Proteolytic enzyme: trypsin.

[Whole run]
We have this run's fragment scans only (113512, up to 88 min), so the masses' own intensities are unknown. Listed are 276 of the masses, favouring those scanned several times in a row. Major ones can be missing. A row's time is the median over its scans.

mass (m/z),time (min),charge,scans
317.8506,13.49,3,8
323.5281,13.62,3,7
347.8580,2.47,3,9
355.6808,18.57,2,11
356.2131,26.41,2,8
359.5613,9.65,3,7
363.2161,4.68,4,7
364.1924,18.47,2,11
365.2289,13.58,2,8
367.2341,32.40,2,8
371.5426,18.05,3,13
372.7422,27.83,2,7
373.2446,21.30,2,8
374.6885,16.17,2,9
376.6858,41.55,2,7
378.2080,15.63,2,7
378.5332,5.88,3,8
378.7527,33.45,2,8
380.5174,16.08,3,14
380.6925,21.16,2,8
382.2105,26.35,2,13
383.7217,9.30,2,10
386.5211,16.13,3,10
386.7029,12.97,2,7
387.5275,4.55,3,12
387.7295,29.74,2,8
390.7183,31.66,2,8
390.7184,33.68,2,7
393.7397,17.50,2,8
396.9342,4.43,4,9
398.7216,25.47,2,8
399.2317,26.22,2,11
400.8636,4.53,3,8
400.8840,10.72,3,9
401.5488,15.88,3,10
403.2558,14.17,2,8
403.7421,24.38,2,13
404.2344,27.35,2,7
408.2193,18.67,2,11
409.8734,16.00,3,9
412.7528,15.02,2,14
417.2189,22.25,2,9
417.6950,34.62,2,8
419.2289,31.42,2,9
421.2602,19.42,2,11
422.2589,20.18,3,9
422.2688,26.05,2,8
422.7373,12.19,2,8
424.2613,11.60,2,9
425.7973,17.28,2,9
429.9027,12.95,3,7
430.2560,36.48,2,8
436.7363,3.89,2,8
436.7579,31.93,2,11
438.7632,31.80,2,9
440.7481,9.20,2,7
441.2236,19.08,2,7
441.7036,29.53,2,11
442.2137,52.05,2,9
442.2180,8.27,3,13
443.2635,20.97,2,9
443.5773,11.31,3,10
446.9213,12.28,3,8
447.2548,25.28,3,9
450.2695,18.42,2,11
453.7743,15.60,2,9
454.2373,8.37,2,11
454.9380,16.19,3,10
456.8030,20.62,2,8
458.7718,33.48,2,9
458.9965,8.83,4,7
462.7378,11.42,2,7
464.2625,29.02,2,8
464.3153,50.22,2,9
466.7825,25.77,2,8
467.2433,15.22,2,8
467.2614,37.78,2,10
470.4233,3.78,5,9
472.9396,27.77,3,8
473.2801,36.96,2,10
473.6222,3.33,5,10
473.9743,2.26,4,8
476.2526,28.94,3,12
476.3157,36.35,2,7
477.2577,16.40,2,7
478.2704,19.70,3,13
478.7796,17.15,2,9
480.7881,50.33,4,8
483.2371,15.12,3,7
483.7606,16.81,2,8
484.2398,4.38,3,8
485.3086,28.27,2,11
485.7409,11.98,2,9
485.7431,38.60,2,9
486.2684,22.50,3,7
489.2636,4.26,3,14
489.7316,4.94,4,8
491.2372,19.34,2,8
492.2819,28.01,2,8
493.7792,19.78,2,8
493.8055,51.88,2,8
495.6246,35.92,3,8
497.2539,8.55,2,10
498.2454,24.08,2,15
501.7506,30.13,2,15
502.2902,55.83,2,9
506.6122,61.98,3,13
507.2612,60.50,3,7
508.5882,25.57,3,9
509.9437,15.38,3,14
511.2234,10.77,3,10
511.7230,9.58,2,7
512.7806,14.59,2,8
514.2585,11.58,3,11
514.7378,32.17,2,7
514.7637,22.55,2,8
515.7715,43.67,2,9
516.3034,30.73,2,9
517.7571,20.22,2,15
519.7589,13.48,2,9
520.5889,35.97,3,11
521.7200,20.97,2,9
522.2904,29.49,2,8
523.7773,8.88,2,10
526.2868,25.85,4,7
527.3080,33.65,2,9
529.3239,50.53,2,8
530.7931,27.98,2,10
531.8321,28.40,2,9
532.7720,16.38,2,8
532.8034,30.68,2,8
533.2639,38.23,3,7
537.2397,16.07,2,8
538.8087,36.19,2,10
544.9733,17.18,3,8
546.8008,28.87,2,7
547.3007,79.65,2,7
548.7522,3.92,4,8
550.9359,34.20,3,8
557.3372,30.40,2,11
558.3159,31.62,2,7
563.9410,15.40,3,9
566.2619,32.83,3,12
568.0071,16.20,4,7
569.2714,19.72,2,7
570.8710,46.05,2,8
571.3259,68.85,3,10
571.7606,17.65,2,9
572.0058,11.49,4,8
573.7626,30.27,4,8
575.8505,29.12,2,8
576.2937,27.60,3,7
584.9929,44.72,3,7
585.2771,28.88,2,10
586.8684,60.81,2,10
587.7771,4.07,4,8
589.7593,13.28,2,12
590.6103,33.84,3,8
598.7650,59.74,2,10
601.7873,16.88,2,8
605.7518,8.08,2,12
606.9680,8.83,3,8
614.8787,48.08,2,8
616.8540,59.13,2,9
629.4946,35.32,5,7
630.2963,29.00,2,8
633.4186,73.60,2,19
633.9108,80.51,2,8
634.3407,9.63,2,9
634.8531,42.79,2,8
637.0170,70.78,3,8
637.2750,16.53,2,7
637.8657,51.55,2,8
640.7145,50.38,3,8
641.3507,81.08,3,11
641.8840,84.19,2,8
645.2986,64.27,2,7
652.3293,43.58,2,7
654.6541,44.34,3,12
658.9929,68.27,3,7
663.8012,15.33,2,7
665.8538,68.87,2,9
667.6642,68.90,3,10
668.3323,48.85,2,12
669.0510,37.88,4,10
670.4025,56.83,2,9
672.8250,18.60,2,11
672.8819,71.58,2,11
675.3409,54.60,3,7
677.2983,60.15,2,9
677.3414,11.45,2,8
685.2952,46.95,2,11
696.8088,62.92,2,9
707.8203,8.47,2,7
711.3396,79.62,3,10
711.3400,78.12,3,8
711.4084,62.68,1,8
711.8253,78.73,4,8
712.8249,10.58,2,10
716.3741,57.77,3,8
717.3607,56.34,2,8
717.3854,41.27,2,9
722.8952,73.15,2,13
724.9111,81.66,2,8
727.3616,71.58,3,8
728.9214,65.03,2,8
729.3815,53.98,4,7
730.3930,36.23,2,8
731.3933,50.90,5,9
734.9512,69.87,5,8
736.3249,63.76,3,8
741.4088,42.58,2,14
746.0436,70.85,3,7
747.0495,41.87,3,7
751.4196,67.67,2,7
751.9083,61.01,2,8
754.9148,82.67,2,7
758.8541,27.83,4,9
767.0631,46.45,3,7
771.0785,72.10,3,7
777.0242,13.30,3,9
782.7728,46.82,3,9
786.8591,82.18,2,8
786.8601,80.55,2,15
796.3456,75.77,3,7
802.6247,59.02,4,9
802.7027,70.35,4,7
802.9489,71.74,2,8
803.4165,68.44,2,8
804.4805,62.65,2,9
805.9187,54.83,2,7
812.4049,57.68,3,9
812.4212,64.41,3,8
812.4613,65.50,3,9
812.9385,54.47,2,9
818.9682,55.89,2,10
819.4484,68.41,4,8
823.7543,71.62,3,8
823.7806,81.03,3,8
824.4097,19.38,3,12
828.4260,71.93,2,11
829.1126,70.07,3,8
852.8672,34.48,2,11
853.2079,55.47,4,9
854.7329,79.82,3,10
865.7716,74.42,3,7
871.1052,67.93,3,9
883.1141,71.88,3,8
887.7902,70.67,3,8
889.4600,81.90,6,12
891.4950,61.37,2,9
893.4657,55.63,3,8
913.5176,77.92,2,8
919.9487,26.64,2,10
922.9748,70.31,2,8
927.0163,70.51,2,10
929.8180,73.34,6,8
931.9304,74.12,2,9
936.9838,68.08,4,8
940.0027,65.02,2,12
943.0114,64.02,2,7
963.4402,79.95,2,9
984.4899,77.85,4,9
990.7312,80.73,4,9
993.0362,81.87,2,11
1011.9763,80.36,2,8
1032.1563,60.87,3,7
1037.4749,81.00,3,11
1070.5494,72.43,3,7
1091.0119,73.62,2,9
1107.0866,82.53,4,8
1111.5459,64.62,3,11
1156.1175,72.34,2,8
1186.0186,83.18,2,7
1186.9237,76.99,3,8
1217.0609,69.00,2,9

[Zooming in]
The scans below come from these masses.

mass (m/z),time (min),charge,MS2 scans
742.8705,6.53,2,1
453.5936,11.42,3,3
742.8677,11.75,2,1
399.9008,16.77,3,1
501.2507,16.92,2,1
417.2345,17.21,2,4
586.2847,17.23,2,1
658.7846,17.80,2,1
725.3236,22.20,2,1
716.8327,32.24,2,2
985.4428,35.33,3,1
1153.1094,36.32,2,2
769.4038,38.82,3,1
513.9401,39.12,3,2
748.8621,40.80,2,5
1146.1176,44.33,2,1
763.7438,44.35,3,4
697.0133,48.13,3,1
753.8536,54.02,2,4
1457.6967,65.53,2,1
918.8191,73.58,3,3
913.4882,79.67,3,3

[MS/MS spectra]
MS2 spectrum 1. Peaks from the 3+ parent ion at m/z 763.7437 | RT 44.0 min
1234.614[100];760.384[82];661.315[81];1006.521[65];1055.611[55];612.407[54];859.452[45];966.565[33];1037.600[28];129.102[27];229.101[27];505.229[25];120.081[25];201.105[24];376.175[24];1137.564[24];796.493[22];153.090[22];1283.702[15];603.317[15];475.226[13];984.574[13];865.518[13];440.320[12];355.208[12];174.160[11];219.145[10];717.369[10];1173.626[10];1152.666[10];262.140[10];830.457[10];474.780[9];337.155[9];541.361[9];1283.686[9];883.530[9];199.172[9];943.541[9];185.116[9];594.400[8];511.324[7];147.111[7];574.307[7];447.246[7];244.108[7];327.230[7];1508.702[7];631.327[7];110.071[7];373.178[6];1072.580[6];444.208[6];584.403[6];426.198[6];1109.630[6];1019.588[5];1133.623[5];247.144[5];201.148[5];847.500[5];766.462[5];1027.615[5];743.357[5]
Matches:
1. KVVITAPSSTAPMFVVGVNEDK 99%
Peak labels:
* 120.081 = imm(F)
* 129.102 = y1-18
* 147.111 = y1
* 201.105 = internal PM-28
* 229.101 = internal PM
* 244.108 = y4-18(2+)
* 247.144 = internal FV
* 262.140 = y2
* 440.320 = b4
* 444.208 = internal PSSTA
* 505.229 = y4
* 574.307 = internal PMFVV
* 594.400 = b6-18
* 612.407 = b6
* 631.327 = internal PMFVVG
* 661.315 = y6
* 743.357 = y7-17
* 760.384 = y7
* 796.493 = b8
* 859.452 = y8
* 865.518 = b9-18
* 883.530 = b9
* 966.565 = b10-18
* 984.574 = b10
* 1006.521 = y9
* 1027.615 = a11
* 1037.600 = b11-18
* 1055.611 = b11
* 1137.564 = y10
* 1152.666 = b12
* 1234.614 = y11
* 1283.702 = b13

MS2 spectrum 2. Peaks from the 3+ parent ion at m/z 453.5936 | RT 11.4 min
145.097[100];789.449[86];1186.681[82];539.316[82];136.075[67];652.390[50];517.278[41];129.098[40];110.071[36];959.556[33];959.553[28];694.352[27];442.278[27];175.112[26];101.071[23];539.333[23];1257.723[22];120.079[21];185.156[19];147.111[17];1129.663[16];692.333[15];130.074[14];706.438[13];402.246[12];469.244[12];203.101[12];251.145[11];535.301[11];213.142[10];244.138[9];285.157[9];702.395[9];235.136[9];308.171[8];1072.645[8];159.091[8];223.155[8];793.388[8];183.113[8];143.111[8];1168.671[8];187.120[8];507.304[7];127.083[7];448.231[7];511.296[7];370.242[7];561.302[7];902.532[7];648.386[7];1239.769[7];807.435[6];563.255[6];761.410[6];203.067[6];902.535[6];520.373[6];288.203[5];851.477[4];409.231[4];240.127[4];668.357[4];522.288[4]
Matches:
1. TAGGIGLHIHNIR 99%
Peak labels:
* 110.071 = imm(H)
* 145.097 = a2
* 285.157 = internal GGIG
* 288.203 = y2
* 308.171 = internal GLH
* 402.246 = y3
* 652.390 = y5
* 789.449 = y6
* 902.532 = y7
* 959.553 = y8
* 1072.645 = y9
* 1129.663 = y10
* 1186.681 = y11
* 1257.723 = y12

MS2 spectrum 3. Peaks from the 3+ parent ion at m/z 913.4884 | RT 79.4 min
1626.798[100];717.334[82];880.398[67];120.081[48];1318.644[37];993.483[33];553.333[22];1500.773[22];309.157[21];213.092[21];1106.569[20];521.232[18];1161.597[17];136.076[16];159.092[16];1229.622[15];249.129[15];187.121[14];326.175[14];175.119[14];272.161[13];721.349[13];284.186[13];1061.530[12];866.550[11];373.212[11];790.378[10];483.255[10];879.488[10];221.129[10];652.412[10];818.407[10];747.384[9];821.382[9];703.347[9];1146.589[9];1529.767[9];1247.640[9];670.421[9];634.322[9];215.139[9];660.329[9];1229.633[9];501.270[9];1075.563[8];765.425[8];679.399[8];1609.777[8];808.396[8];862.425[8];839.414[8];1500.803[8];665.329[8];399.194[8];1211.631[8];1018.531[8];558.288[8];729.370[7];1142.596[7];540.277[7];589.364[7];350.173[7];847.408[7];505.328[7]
Matches:
1. LAVLTTALTLDPPNPDLIYPAMQDR 90%
Peak labels:
* 136.076 = imm(Y)
* 175.119 = y1
* 215.139 = internal LT
* 309.157 = internal PPN
* 521.232 = internal PPNPD
* 634.322 = internal PPNPDL
* 652.412 = b7-18
* 670.421 = b7
* 717.334 = y6
* 880.398 = y7
* 993.483 = y8
* 1061.530 = y19-18(2+)
* 1106.569 = y9
* 1318.644 = y11
* 1609.777 = y14-17
* 1626.798 = y14

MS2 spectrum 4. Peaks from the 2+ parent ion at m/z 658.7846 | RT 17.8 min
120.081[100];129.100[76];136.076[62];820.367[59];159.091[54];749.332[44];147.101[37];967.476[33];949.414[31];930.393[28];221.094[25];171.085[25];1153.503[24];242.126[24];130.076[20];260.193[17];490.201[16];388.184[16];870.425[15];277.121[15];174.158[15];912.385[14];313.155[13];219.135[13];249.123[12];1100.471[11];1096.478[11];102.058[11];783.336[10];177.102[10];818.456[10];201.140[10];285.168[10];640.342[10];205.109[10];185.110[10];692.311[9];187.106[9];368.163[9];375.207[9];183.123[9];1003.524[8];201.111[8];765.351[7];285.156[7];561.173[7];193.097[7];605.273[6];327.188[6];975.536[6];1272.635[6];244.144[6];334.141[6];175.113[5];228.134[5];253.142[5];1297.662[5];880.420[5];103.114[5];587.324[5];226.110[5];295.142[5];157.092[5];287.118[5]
Matches:
1. YGFEAGSDDDIK 99%
Peak labels:
* 120.081 = imm(F)
* 136.076 = imm(Y)
* 193.097 = a2
* 221.094 = b2
* 260.193 = y2
* 334.141 = internal GFE
* 368.163 = b3
* 605.273 = y5
* 692.311 = y6
* 749.332 = y7
* 820.367 = y8
* 949.414 = y9
* 1096.478 = y10
* 1153.503 = y11

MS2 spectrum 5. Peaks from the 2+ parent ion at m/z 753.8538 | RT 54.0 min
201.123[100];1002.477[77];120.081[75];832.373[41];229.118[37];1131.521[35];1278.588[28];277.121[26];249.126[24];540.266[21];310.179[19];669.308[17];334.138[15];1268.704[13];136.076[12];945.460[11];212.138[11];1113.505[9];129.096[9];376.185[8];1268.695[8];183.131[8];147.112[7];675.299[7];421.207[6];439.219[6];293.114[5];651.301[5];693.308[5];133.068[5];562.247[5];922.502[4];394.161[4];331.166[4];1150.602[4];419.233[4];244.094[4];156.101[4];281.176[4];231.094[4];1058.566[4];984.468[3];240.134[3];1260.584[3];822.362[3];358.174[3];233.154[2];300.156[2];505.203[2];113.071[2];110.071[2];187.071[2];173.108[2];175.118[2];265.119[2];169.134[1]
Matches:
1. DIFEGLYETEYK 99%
Peak labels:
* 120.081 = imm(F)
* 136.076 = imm(Y)
* 147.112 = y1
* 187.071 = internal EG
* 201.123 = a2
* 229.118 = b2
* 265.119 = internal YE-28
* 277.121 = internal FE
* 293.114 = internal YE
* 300.156 = internal EGL
* 310.179 = y2
* 334.138 = internal FEG
* 358.174 = b3-18
* 376.185 = b3
* 394.161 = internal YET
* 421.207 = y3-18
* 439.219 = y3
* 540.266 = y4
* 562.247 = b5
* 651.301 = y5-18
* 669.308 = y5
* 832.373 = y6
* 945.460 = y7
* 984.468 = y8-18
* 1002.477 = y8
* 1113.505 = y9-18
* 1131.521 = y9
* 1260.584 = y10-18
* 1278.588 = y10

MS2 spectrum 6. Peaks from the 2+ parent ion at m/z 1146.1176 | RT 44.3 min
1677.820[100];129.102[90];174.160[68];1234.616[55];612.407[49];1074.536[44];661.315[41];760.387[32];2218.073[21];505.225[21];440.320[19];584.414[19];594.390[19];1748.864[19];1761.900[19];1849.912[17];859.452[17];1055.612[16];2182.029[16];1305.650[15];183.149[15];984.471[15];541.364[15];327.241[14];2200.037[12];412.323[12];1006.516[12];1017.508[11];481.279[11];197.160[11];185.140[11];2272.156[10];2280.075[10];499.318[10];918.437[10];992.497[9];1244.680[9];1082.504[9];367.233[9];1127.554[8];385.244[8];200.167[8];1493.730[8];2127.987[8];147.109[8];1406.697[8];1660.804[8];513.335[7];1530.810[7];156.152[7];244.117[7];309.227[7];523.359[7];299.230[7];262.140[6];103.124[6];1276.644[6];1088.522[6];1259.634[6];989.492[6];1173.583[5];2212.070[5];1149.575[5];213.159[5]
Matches:
1. KVVITAPSSTAPMFVVGVNEDK as its M+2 isotope 99%
Peak labels:
* 129.102 = y1-18
* 213.159 = internal VI
* 262.140 = y2
* 309.227 = b3-18
* 327.241 = b3
* 385.244 = internal VITA
* 440.320 = b4
* 505.225 = y4
* 523.359 = b5-18
* 541.364 = b5
* 584.414 = a6
* 594.390 = b6-18
* 612.407 = b6
* 661.315 = y6
* 760.387 = y7
* 859.452 = y8
* 989.492 = y9-17
* 1006.516 = y9
* 1055.612 = b11
* 1234.616 = y11
* 1305.650 = y12
* 1406.697 = y13
* 1493.730 = y14
* 1660.804 = y16-17
* 1677.820 = y16
* 1748.864 = y17
* 1849.912 = y18

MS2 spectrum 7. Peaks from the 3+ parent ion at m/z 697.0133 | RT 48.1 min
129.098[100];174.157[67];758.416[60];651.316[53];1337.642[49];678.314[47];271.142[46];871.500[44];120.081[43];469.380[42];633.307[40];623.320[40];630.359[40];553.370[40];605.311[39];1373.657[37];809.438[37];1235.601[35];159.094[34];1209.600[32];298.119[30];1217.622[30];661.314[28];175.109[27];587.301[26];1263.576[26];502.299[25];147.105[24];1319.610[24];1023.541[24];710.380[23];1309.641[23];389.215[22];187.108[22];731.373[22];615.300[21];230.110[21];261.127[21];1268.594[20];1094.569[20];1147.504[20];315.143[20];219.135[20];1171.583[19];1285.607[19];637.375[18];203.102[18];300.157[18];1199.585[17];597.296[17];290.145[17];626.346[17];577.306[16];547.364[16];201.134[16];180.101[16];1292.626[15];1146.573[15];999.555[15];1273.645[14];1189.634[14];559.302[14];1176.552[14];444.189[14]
Matches:
1. IM[Oxidation]VGSNLDDEQLQQIVDR 90%
Peak labels:
* 261.127 = b2
* 290.145 = y2
* 389.215 = y3
* 502.299 = y4
* 630.359 = y5
* 731.373 = b7
* 758.416 = y6
* 871.500 = y7
* 999.555 = y8

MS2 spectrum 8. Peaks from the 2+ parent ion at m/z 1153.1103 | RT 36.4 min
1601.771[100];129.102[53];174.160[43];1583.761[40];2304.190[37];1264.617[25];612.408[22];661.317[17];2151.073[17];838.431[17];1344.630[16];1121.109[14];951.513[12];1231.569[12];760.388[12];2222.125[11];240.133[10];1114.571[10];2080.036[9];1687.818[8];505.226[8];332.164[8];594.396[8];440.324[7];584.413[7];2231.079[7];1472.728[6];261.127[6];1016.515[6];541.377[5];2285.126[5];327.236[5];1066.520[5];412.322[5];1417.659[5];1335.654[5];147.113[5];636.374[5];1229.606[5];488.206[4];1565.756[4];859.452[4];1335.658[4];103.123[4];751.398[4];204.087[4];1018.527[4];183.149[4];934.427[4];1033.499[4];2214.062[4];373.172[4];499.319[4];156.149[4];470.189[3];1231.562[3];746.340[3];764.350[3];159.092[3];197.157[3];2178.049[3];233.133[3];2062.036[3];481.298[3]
Compared with scan 1, this peptide measures about 16.00 Da heavier. Shared peaks include that scan's b4, b6, y1, y4, y6, y7 and y8.
Matches:
1. KVVITAPSSTAPM[Oxidation]FVVGVNEDK 90%
Peak labels:
* 129.102 = y1-18
* 147.113 = y1
* 327.236 = b3
* 373.172 = y3-18
* 440.324 = b4
* 505.226 = y4
* 541.377 = b5
* 584.413 = a6
* 594.396 = b6-18
* 612.408 = b6
* 661.317 = y6
* 760.388 = y7
* 859.452 = y8
* 1121.109 = p-64(2+)

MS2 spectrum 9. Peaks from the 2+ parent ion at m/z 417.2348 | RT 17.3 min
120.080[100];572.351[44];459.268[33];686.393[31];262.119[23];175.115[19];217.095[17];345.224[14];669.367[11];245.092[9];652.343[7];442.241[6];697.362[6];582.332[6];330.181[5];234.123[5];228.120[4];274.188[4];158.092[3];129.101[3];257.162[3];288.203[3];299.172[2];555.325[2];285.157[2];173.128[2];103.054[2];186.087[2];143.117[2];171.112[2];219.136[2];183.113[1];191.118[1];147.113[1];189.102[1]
Matches:
1. FNINAVR 99%
Peak labels:
* 120.080 = imm(F)
* 143.117 = internal AV-28
* 158.092 = y1-17
* 171.112 = internal AV
* 186.087 = internal NA
* 234.123 = a2
* 245.092 = b2-17
* 257.162 = y2-17
* 262.119 = b2
* 274.188 = y2
* 285.157 = internal NAV
* 299.172 = internal INA
* 345.224 = y3
* 442.241 = y4-17
* 459.268 = y4
* 555.325 = y5-17
* 572.351 = y5
* 669.367 = y6-17
* 686.393 = y6

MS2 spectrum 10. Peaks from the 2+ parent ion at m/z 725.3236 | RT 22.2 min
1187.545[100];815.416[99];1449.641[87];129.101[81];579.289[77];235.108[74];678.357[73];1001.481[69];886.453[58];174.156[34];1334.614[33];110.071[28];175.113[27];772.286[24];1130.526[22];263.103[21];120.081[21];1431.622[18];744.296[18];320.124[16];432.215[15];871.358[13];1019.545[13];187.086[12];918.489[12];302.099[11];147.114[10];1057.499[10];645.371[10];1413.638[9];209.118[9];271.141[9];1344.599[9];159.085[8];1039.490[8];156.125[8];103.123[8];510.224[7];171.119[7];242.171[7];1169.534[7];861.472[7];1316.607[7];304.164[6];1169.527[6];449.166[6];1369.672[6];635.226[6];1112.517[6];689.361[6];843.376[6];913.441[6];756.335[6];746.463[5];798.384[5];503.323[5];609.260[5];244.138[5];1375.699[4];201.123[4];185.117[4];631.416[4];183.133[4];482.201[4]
Matches:
1. DFGEDAHVFQER 99%
Peak labels:
* 110.071 = imm(H)
* 120.081 = imm(F)
* 235.108 = a2
* 263.103 = b2
* 302.099 = internal GED
* 304.164 = y2
* 320.124 = b3
* 449.166 = b4
* 579.289 = y4
* 635.226 = b6
* 678.357 = y5
* 744.296 = a7
* 772.286 = b7
* 798.384 = y6-17
* 815.416 = y6
* 871.358 = b8
* 886.453 = y7
* 1001.481 = y8
* 1112.517 = y9-18
* 1130.526 = y9
* 1169.534 = y10-18
* 1187.545 = y10
* 1316.607 = y11-18
* 1334.614 = y11
* 1449.641 = p

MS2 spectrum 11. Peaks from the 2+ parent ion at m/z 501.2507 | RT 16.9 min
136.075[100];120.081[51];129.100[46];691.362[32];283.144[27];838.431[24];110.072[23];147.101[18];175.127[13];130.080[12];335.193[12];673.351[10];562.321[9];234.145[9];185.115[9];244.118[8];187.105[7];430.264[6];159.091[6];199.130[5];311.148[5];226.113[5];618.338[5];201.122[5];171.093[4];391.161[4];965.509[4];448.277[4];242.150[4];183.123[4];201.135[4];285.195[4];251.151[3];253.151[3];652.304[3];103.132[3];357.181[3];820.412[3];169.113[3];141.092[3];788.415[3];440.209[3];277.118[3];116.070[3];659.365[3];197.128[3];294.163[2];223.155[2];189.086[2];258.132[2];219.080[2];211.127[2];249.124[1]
Matches:
1. YFENLTSK 99%
Peak labels:
* 120.081 = imm(F)
* 136.075 = imm(Y)
* 189.086 = internal TS
* 234.145 = y2
* 249.124 = internal FE-28
* 277.118 = internal FE
* 283.144 = a2
* 335.193 = y3
* 391.161 = internal FEN
* 430.264 = y4-18
* 448.277 = y4
* 562.321 = y5
* 673.351 = y6-18
* 691.362 = y6
* 838.431 = y7

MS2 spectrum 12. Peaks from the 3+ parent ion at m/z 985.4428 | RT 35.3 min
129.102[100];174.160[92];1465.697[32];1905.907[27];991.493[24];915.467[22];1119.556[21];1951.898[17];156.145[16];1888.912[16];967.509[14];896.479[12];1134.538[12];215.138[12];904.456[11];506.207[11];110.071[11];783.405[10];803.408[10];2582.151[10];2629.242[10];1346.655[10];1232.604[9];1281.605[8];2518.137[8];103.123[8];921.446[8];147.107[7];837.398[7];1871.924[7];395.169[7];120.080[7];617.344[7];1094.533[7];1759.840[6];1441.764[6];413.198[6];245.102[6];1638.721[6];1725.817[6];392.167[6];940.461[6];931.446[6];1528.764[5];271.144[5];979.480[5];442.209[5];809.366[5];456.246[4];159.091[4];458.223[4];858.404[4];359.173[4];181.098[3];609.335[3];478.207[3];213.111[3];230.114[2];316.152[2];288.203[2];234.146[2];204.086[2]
Matches:
1. IEQDNM[Oxidation]TETDHFENIQSTNWQSLR as its M+2 isotope 85%
Peak labels:
* 110.071 = imm(H)
* 120.080 = imm(F)
* 159.091 = imm(W)
* 215.138 = a2
* 288.203 = y2
* 803.408 = y6
* 904.456 = y7
* 979.480 = y16-18(2+)
* 991.493 = y8
* 1119.556 = y9
* 1346.655 = y11
* 1759.840 = y14
* 2582.151 = y21

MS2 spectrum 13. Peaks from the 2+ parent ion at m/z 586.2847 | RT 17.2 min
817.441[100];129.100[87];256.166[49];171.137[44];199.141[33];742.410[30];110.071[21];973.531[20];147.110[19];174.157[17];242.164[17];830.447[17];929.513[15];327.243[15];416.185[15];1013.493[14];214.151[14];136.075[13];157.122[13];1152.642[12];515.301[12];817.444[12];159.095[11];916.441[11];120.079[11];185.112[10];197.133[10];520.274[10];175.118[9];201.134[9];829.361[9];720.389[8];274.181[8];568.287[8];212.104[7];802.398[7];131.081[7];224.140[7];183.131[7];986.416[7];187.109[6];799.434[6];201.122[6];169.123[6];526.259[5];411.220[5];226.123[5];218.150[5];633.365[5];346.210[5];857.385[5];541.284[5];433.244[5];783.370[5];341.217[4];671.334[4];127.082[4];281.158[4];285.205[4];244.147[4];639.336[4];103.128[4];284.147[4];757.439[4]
Matches:
1. SAPNYLDTYK 90%
Peak labels:
* 131.081 = a2
* 136.075 = imm(Y)
* 147.110 = y1
* 411.220 = y3
* 526.259 = y4
* 639.336 = y5
* 802.398 = y6
* 916.441 = y7
* 1013.493 = y8

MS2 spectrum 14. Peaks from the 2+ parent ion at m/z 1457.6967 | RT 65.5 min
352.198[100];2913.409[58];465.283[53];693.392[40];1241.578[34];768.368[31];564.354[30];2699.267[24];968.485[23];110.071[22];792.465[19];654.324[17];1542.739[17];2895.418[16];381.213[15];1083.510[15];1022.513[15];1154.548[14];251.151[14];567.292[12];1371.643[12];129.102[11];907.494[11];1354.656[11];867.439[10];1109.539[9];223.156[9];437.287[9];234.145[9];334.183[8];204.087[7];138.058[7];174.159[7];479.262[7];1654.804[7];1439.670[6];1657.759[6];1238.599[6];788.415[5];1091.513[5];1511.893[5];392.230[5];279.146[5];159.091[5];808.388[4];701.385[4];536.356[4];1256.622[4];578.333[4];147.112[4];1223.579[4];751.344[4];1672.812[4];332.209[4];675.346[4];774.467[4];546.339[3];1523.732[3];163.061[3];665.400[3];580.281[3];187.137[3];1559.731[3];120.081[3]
Matches:
1. TIHIVEVDDSFDSTISADTVNSWFSK as its M+1 isotope 99%
Peak labels:
* 110.071 = imm(H)
* 120.081 = imm(F)
* 129.102 = y1-18
* 147.112 = y1
* 159.091 = imm(W)
* 223.156 = internal IH-28
* 234.145 = y2
* 251.151 = internal IH
* 334.183 = b3-18
* 352.198 = b3
* 381.213 = y3
* 437.287 = a4
* 465.283 = b4
* 479.262 = internal HIVE
* 536.356 = a5
* 546.339 = b5-18
* 564.354 = b5
* 567.292 = y4
* 654.324 = y5
* 665.400 = a6
* 693.392 = b6
* 751.344 = y6-17
* 768.368 = y6
* 792.465 = b7
* 867.439 = y7
* 907.494 = b8
* 968.485 = y8
* 1022.513 = b9
* 1083.510 = y9
* 1109.539 = b10
* 1154.548 = y10
* 1223.579 = y11-18
* 1238.599 = b11-18
* 1241.578 = y11
* 1256.622 = b11
* 1354.656 = y12
* 1371.643 = b12
* 1542.739 = y14
* 1559.731 = b14
* 1654.804 = b15-18
* 1657.759 = y15
* 1672.812 = b15
* 2699.267 = y24

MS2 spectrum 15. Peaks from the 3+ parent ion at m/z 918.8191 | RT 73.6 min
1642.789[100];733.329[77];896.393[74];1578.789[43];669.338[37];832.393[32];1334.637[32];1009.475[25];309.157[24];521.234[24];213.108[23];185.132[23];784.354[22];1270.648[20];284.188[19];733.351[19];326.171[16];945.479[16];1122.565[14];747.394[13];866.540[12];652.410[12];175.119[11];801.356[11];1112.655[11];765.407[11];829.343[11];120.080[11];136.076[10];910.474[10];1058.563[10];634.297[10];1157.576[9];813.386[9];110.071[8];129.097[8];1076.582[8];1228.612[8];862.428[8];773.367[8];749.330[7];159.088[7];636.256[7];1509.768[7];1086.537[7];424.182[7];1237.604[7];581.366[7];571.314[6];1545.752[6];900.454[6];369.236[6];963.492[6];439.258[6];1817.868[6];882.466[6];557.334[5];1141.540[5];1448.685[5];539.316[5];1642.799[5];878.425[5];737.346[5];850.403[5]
Compared with scan 3, the neutral mass is about 15.99 Da heavier. The peaks in common include that scan's y1. Shifted by that mass: scan 3's y6 to 733.329, y7 to 896.393, y8 to 1009.475, y9 to 1122.565, y11 to 1334.637.
Matches:
1. LAVLTTALTLDPPNPDLIYPAM[Oxidation]QDR 90%
Peak labels:
* 136.076 = imm(Y)
* 175.119 = y1
* 185.132 = b2
* 309.157 = internal PPN
* 326.171 = internal LDP
* 424.182 = internal DPPN
* 439.258 = internal PDLI
* 521.234 = internal PPNPD
* 581.366 = b6-18
* 652.410 = b7-18
* 733.329 = y6
* 773.367 = y13(2+)
* 813.386 = y14-17(2+)
* 832.393 = y7-64
* 866.540 = b9-18
* 896.393 = y7
* 945.479 = y8-64
* 1009.475 = y8
* 1058.563 = y9-64
* 1112.655 = b11
* 1122.565 = y9
* 1237.604 = y10
* 1270.648 = y11-64
* 1334.637 = y11
* 1448.685 = y12
* 1545.752 = y13
* 1578.789 = y14-64
* 1642.789 = y14

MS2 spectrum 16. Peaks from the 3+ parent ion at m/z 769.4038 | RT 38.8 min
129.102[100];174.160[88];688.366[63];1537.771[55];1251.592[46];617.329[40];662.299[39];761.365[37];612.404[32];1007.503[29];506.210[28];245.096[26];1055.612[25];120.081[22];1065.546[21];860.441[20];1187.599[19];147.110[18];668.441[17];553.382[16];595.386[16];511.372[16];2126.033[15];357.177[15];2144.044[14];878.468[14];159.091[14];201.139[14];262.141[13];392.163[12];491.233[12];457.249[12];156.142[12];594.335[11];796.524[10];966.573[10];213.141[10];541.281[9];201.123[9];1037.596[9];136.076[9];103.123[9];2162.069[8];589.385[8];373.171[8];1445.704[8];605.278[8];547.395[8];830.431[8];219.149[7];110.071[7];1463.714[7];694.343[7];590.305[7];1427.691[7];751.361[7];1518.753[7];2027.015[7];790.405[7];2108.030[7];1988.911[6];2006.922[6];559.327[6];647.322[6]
Compared with scan 8, this peptide measures about 0.98 Da heavier. Shared peaks include that scan's b6 and y1. Moved by the same mass: scan 8's y4 to 506.210, y6 to 662.299, y7 to 761.365, y8 to 860.441.
Matches:
1. KVVITAPSSTAPM[Oxidation]FVVGVN[Deamidated]EDK 75%
2. KVVITAPSSTAP[Oxidation]MFVVGVN[Deamidated]EDK 15%
Positional isomers that this scan does not fully resolve.
Peak labels for the first candidate:
* 120.081 = imm(F)
* 129.102 = y1-18
* 147.110 = y1
* 245.096 = y4-17(2+)
* 262.141 = y2
* 357.177 = internal TAPS
* 373.171 = y3-18
* 392.163 = internal PM[Oxidation]F
* 491.233 = internal PM[Oxidation]FV
* 506.210 = y4
* 590.305 = internal PM[Oxidation]FVV
* 595.386 = b6-17
* 605.278 = y5
* 612.404 = b6
* 647.322 = internal PM[Oxidation]FVVG
* 662.299 = y6
* 761.365 = y7
* 860.441 = y8
* 966.573 = b10-18
* 1007.503 = y9
* 1037.596 = b11-18
* 1055.612 = b11
* 1187.599 = y11-64
* 1251.592 = y11
* 2027.015 = b20-18

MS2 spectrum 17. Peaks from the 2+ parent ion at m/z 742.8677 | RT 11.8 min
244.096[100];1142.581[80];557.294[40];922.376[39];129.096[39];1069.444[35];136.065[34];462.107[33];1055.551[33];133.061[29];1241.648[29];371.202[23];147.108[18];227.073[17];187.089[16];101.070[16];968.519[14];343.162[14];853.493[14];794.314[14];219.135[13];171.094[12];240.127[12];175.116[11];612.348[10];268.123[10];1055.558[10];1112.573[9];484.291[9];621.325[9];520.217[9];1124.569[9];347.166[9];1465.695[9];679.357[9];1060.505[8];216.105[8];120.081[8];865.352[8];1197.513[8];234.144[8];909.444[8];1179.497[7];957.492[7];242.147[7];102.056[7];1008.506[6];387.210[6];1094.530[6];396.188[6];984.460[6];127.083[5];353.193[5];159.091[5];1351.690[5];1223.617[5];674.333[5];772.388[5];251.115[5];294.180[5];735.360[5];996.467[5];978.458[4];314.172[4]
Matches:
1. DQVSSDLQQIHSK 99%
Peak labels:
* 101.070 = imm(Q)
* 234.144 = y2
* 244.096 = b2
* 343.162 = b3
* 353.193 = y3-18
* 371.202 = y3
* 484.291 = y4
* 612.348 = y5
* 621.325 = y11(2+)
* 853.493 = y7
* 968.519 = y8
* 1055.551 = y9
* 1124.569 = y10-18
* 1142.581 = y10
* 1241.648 = y11
* 1351.690 = y12-18

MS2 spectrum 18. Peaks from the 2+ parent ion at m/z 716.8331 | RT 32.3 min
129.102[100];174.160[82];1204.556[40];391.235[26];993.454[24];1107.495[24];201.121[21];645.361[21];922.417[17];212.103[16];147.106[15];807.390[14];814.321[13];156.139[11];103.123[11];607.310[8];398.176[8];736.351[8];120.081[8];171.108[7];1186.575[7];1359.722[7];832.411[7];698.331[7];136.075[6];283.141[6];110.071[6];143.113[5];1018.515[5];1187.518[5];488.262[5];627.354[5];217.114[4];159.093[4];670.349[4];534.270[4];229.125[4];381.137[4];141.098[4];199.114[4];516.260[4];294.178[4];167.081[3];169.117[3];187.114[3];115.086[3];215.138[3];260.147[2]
Matches:
1. DLPNADAETDPFK 99%
Peak labels:
* 120.081 = imm(F)
* 129.102 = y1-18
* 201.121 = a2
* 283.141 = internal PNA
* 391.235 = y3
* 607.310 = y5
* 736.351 = y6
* 807.390 = y7
* 922.417 = y8
* 993.454 = y9
* 1107.495 = y10
* 1187.518 = y11-17
* 1204.556 = y11

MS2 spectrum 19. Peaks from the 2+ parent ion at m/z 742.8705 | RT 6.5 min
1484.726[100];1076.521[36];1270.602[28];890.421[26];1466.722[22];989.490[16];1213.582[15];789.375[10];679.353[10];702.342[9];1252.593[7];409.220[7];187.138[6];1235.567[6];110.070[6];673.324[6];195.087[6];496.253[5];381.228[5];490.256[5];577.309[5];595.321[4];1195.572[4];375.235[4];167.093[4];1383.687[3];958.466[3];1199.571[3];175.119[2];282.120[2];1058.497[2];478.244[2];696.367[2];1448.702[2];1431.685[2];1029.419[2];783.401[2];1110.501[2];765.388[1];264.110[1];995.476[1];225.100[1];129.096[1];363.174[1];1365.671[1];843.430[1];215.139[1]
Matches:
1. TIGHSVTSPDDTVR 99%
Peak labels:
* 110.070 = imm(H)
* 167.093 = internal GH-28
* 175.119 = y1
* 195.087 = internal GH
* 215.139 = b2
* 225.100 = internal HS
* 264.110 = internal GHS-18
* 282.120 = internal GHS
* 375.235 = y3
* 409.220 = b4
* 478.244 = b5-18
* 496.253 = b5
* 577.309 = b6-18
* 595.321 = b6
* 696.367 = b7
* 702.342 = y6
* 765.388 = b8-18
* 783.401 = b8
* 789.375 = y7
* 890.421 = y8
* 989.490 = y9
* 995.476 = b10
* 1076.521 = y10
* 1110.501 = b11
* 1195.572 = y11-18
* 1213.582 = y11
* 1252.593 = y12-18
* 1270.602 = y12
* 1365.671 = y13-18
* 1383.687 = y13
* 1484.726 = p

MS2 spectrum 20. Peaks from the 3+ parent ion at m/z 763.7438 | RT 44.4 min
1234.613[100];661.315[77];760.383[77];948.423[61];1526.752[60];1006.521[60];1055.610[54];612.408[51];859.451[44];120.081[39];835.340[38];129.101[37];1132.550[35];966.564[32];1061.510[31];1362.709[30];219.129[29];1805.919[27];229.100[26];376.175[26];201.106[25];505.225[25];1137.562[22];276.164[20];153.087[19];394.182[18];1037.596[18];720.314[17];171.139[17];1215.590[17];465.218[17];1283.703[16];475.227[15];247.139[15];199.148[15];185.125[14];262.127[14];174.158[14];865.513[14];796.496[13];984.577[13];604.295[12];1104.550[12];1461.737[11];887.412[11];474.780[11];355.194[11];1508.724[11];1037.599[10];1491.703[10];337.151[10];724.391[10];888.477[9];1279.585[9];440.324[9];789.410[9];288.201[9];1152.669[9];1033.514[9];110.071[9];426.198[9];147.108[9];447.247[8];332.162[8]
The same precursor as scan 1 and at about the same time. The peaks in common include that scan's b13, y4, y6, y7, y8, y9, y10 and y11.
Matches:
1. KVVITAPSSTAPMFVVGVNEDK 99%
Peak labels:
* 120.081 = imm(F)
* 129.101 = y1-18
* 201.106 = internal PM-28
* 229.100 = internal PM
* 440.324 = b4
* 505.225 = y4
* 604.295 = y5
* 612.408 = b6
* 661.315 = y6
* 760.383 = y7
* 796.496 = b8
* 859.451 = y8
* 865.513 = b9-18
* 966.564 = b10-18
* 984.577 = b10
* 1006.521 = y9
* 1037.599 = b11-18
* 1055.610 = b11
* 1137.562 = y10
* 1152.669 = b12
* 1234.613 = y11
* 1283.703 = b13

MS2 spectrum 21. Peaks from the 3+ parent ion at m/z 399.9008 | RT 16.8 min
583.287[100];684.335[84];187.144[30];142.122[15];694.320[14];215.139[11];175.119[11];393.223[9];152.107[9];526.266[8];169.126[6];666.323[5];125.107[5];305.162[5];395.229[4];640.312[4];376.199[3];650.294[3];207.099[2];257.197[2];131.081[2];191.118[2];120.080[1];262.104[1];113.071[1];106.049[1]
Matches: no peptide assigned

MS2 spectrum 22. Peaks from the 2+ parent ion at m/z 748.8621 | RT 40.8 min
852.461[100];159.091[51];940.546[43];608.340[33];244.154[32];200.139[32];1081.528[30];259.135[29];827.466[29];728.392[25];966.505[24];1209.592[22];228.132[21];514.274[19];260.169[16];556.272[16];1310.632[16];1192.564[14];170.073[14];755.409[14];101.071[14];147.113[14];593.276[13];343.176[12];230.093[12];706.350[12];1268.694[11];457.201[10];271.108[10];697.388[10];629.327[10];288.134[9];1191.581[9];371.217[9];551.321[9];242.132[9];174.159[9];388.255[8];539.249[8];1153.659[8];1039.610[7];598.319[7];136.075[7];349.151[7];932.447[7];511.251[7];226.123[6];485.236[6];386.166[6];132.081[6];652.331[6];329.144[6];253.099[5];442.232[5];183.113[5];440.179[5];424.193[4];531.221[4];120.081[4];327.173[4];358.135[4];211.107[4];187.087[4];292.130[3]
Matches:
1. WTQDNPFGYQIK 99%
Peak labels:
* 101.071 = imm(Q)
* 120.081 = imm(F)
* 136.075 = imm(Y)
* 147.113 = y1
* 159.091 = imm(W)
* 288.134 = b2
* 292.130 = internal YQ
* 349.151 = internal GYQ
* 358.135 = internal QDN
* 388.255 = y3
* 531.221 = b4
* 551.321 = y4
* 593.276 = internal PFGYQ
* 608.340 = y5
* 755.409 = y6
* 852.461 = y7
* 966.505 = y8
* 1081.528 = y9
* 1191.581 = y10-18
* 1192.564 = y10-17
* 1209.592 = y10
* 1310.632 = y11

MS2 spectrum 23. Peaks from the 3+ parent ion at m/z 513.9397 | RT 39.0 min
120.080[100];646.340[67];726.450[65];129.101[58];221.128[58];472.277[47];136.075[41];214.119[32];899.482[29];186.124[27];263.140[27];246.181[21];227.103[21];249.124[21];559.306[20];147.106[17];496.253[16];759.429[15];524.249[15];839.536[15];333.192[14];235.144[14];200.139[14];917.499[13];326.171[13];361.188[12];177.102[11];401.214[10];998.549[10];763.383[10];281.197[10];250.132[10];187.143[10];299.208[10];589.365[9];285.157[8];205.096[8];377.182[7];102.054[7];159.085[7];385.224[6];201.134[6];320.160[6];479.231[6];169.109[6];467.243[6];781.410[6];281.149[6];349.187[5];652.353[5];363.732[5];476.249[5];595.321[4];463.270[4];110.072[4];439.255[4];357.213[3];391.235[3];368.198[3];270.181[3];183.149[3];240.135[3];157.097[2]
Matches:
1. FGGVYVGTLSSPEVK 99%
Peak labels:
* 102.054 = imm(E)
* 120.080 = imm(F)
* 129.101 = y1-18
* 136.075 = imm(Y)
* 157.097 = internal GV
* 177.102 = a2
* 205.096 = b2
* 214.119 = internal GGV
* 227.103 = internal PE
* 235.144 = internal VY-28
* 246.181 = y2
* 263.140 = internal VY
* 320.160 = internal GVY
* 326.171 = internal PEV
* 333.192 = a4
* 357.213 = y3-18
* 361.188 = b4
* 377.182 = internal GGVY
* 472.277 = y4
* 496.253 = a5
* 524.249 = b5
* 559.306 = y5
* 646.340 = y6
* 759.429 = y7
* 763.383 = b8-18
* 899.482 = y9-18
* 917.499 = y9
* 998.549 = y10-18

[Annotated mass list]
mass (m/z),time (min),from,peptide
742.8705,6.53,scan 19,TIGHSVTSPDDTVR
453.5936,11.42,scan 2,TAGGIGLHIHNIR
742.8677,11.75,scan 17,DQVSSDLQQIHSK
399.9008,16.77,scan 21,not assigned
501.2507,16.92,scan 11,YFENLTSK
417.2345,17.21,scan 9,FNINAVR
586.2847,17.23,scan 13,SAPNYLDTYK
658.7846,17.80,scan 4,YGFEAGSDDDIK
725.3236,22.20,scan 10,DFGEDAHVFQER
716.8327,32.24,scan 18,DLPNADAETDPFK
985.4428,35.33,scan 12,IEQDNM[Oxidation]TETDHFENIQSTNWQSLR as its M+2 isotope
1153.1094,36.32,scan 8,KVVITAPSSTAPM[Oxidation]FVVGVNEDK
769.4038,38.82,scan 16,KVVITAPSSTAPM[Oxidation]FVVGVN[Deamidated]EDK (site uncertain)
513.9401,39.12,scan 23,FGGVYVGTLSSPEVK
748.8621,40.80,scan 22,WTQDNPFGYQIK
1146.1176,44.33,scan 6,KVVITAPSSTAPMFVVGVNEDK as its M+2 isotope
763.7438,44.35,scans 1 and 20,KVVITAPSSTAPMFVVGVNEDK
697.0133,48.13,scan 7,IM[Oxidation]VGSNLDDEQLQQIVDR
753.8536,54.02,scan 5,DIFEGLYETEYK
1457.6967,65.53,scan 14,TIHIVEVDDSFDSTISADTVNSWFSK as its M+1 isotope
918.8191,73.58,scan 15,LAVLTTALTLDPPNPDLIYPAM[Oxidation]QDR
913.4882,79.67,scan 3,LAVLTTALTLDPPNPDLIYPAMQDR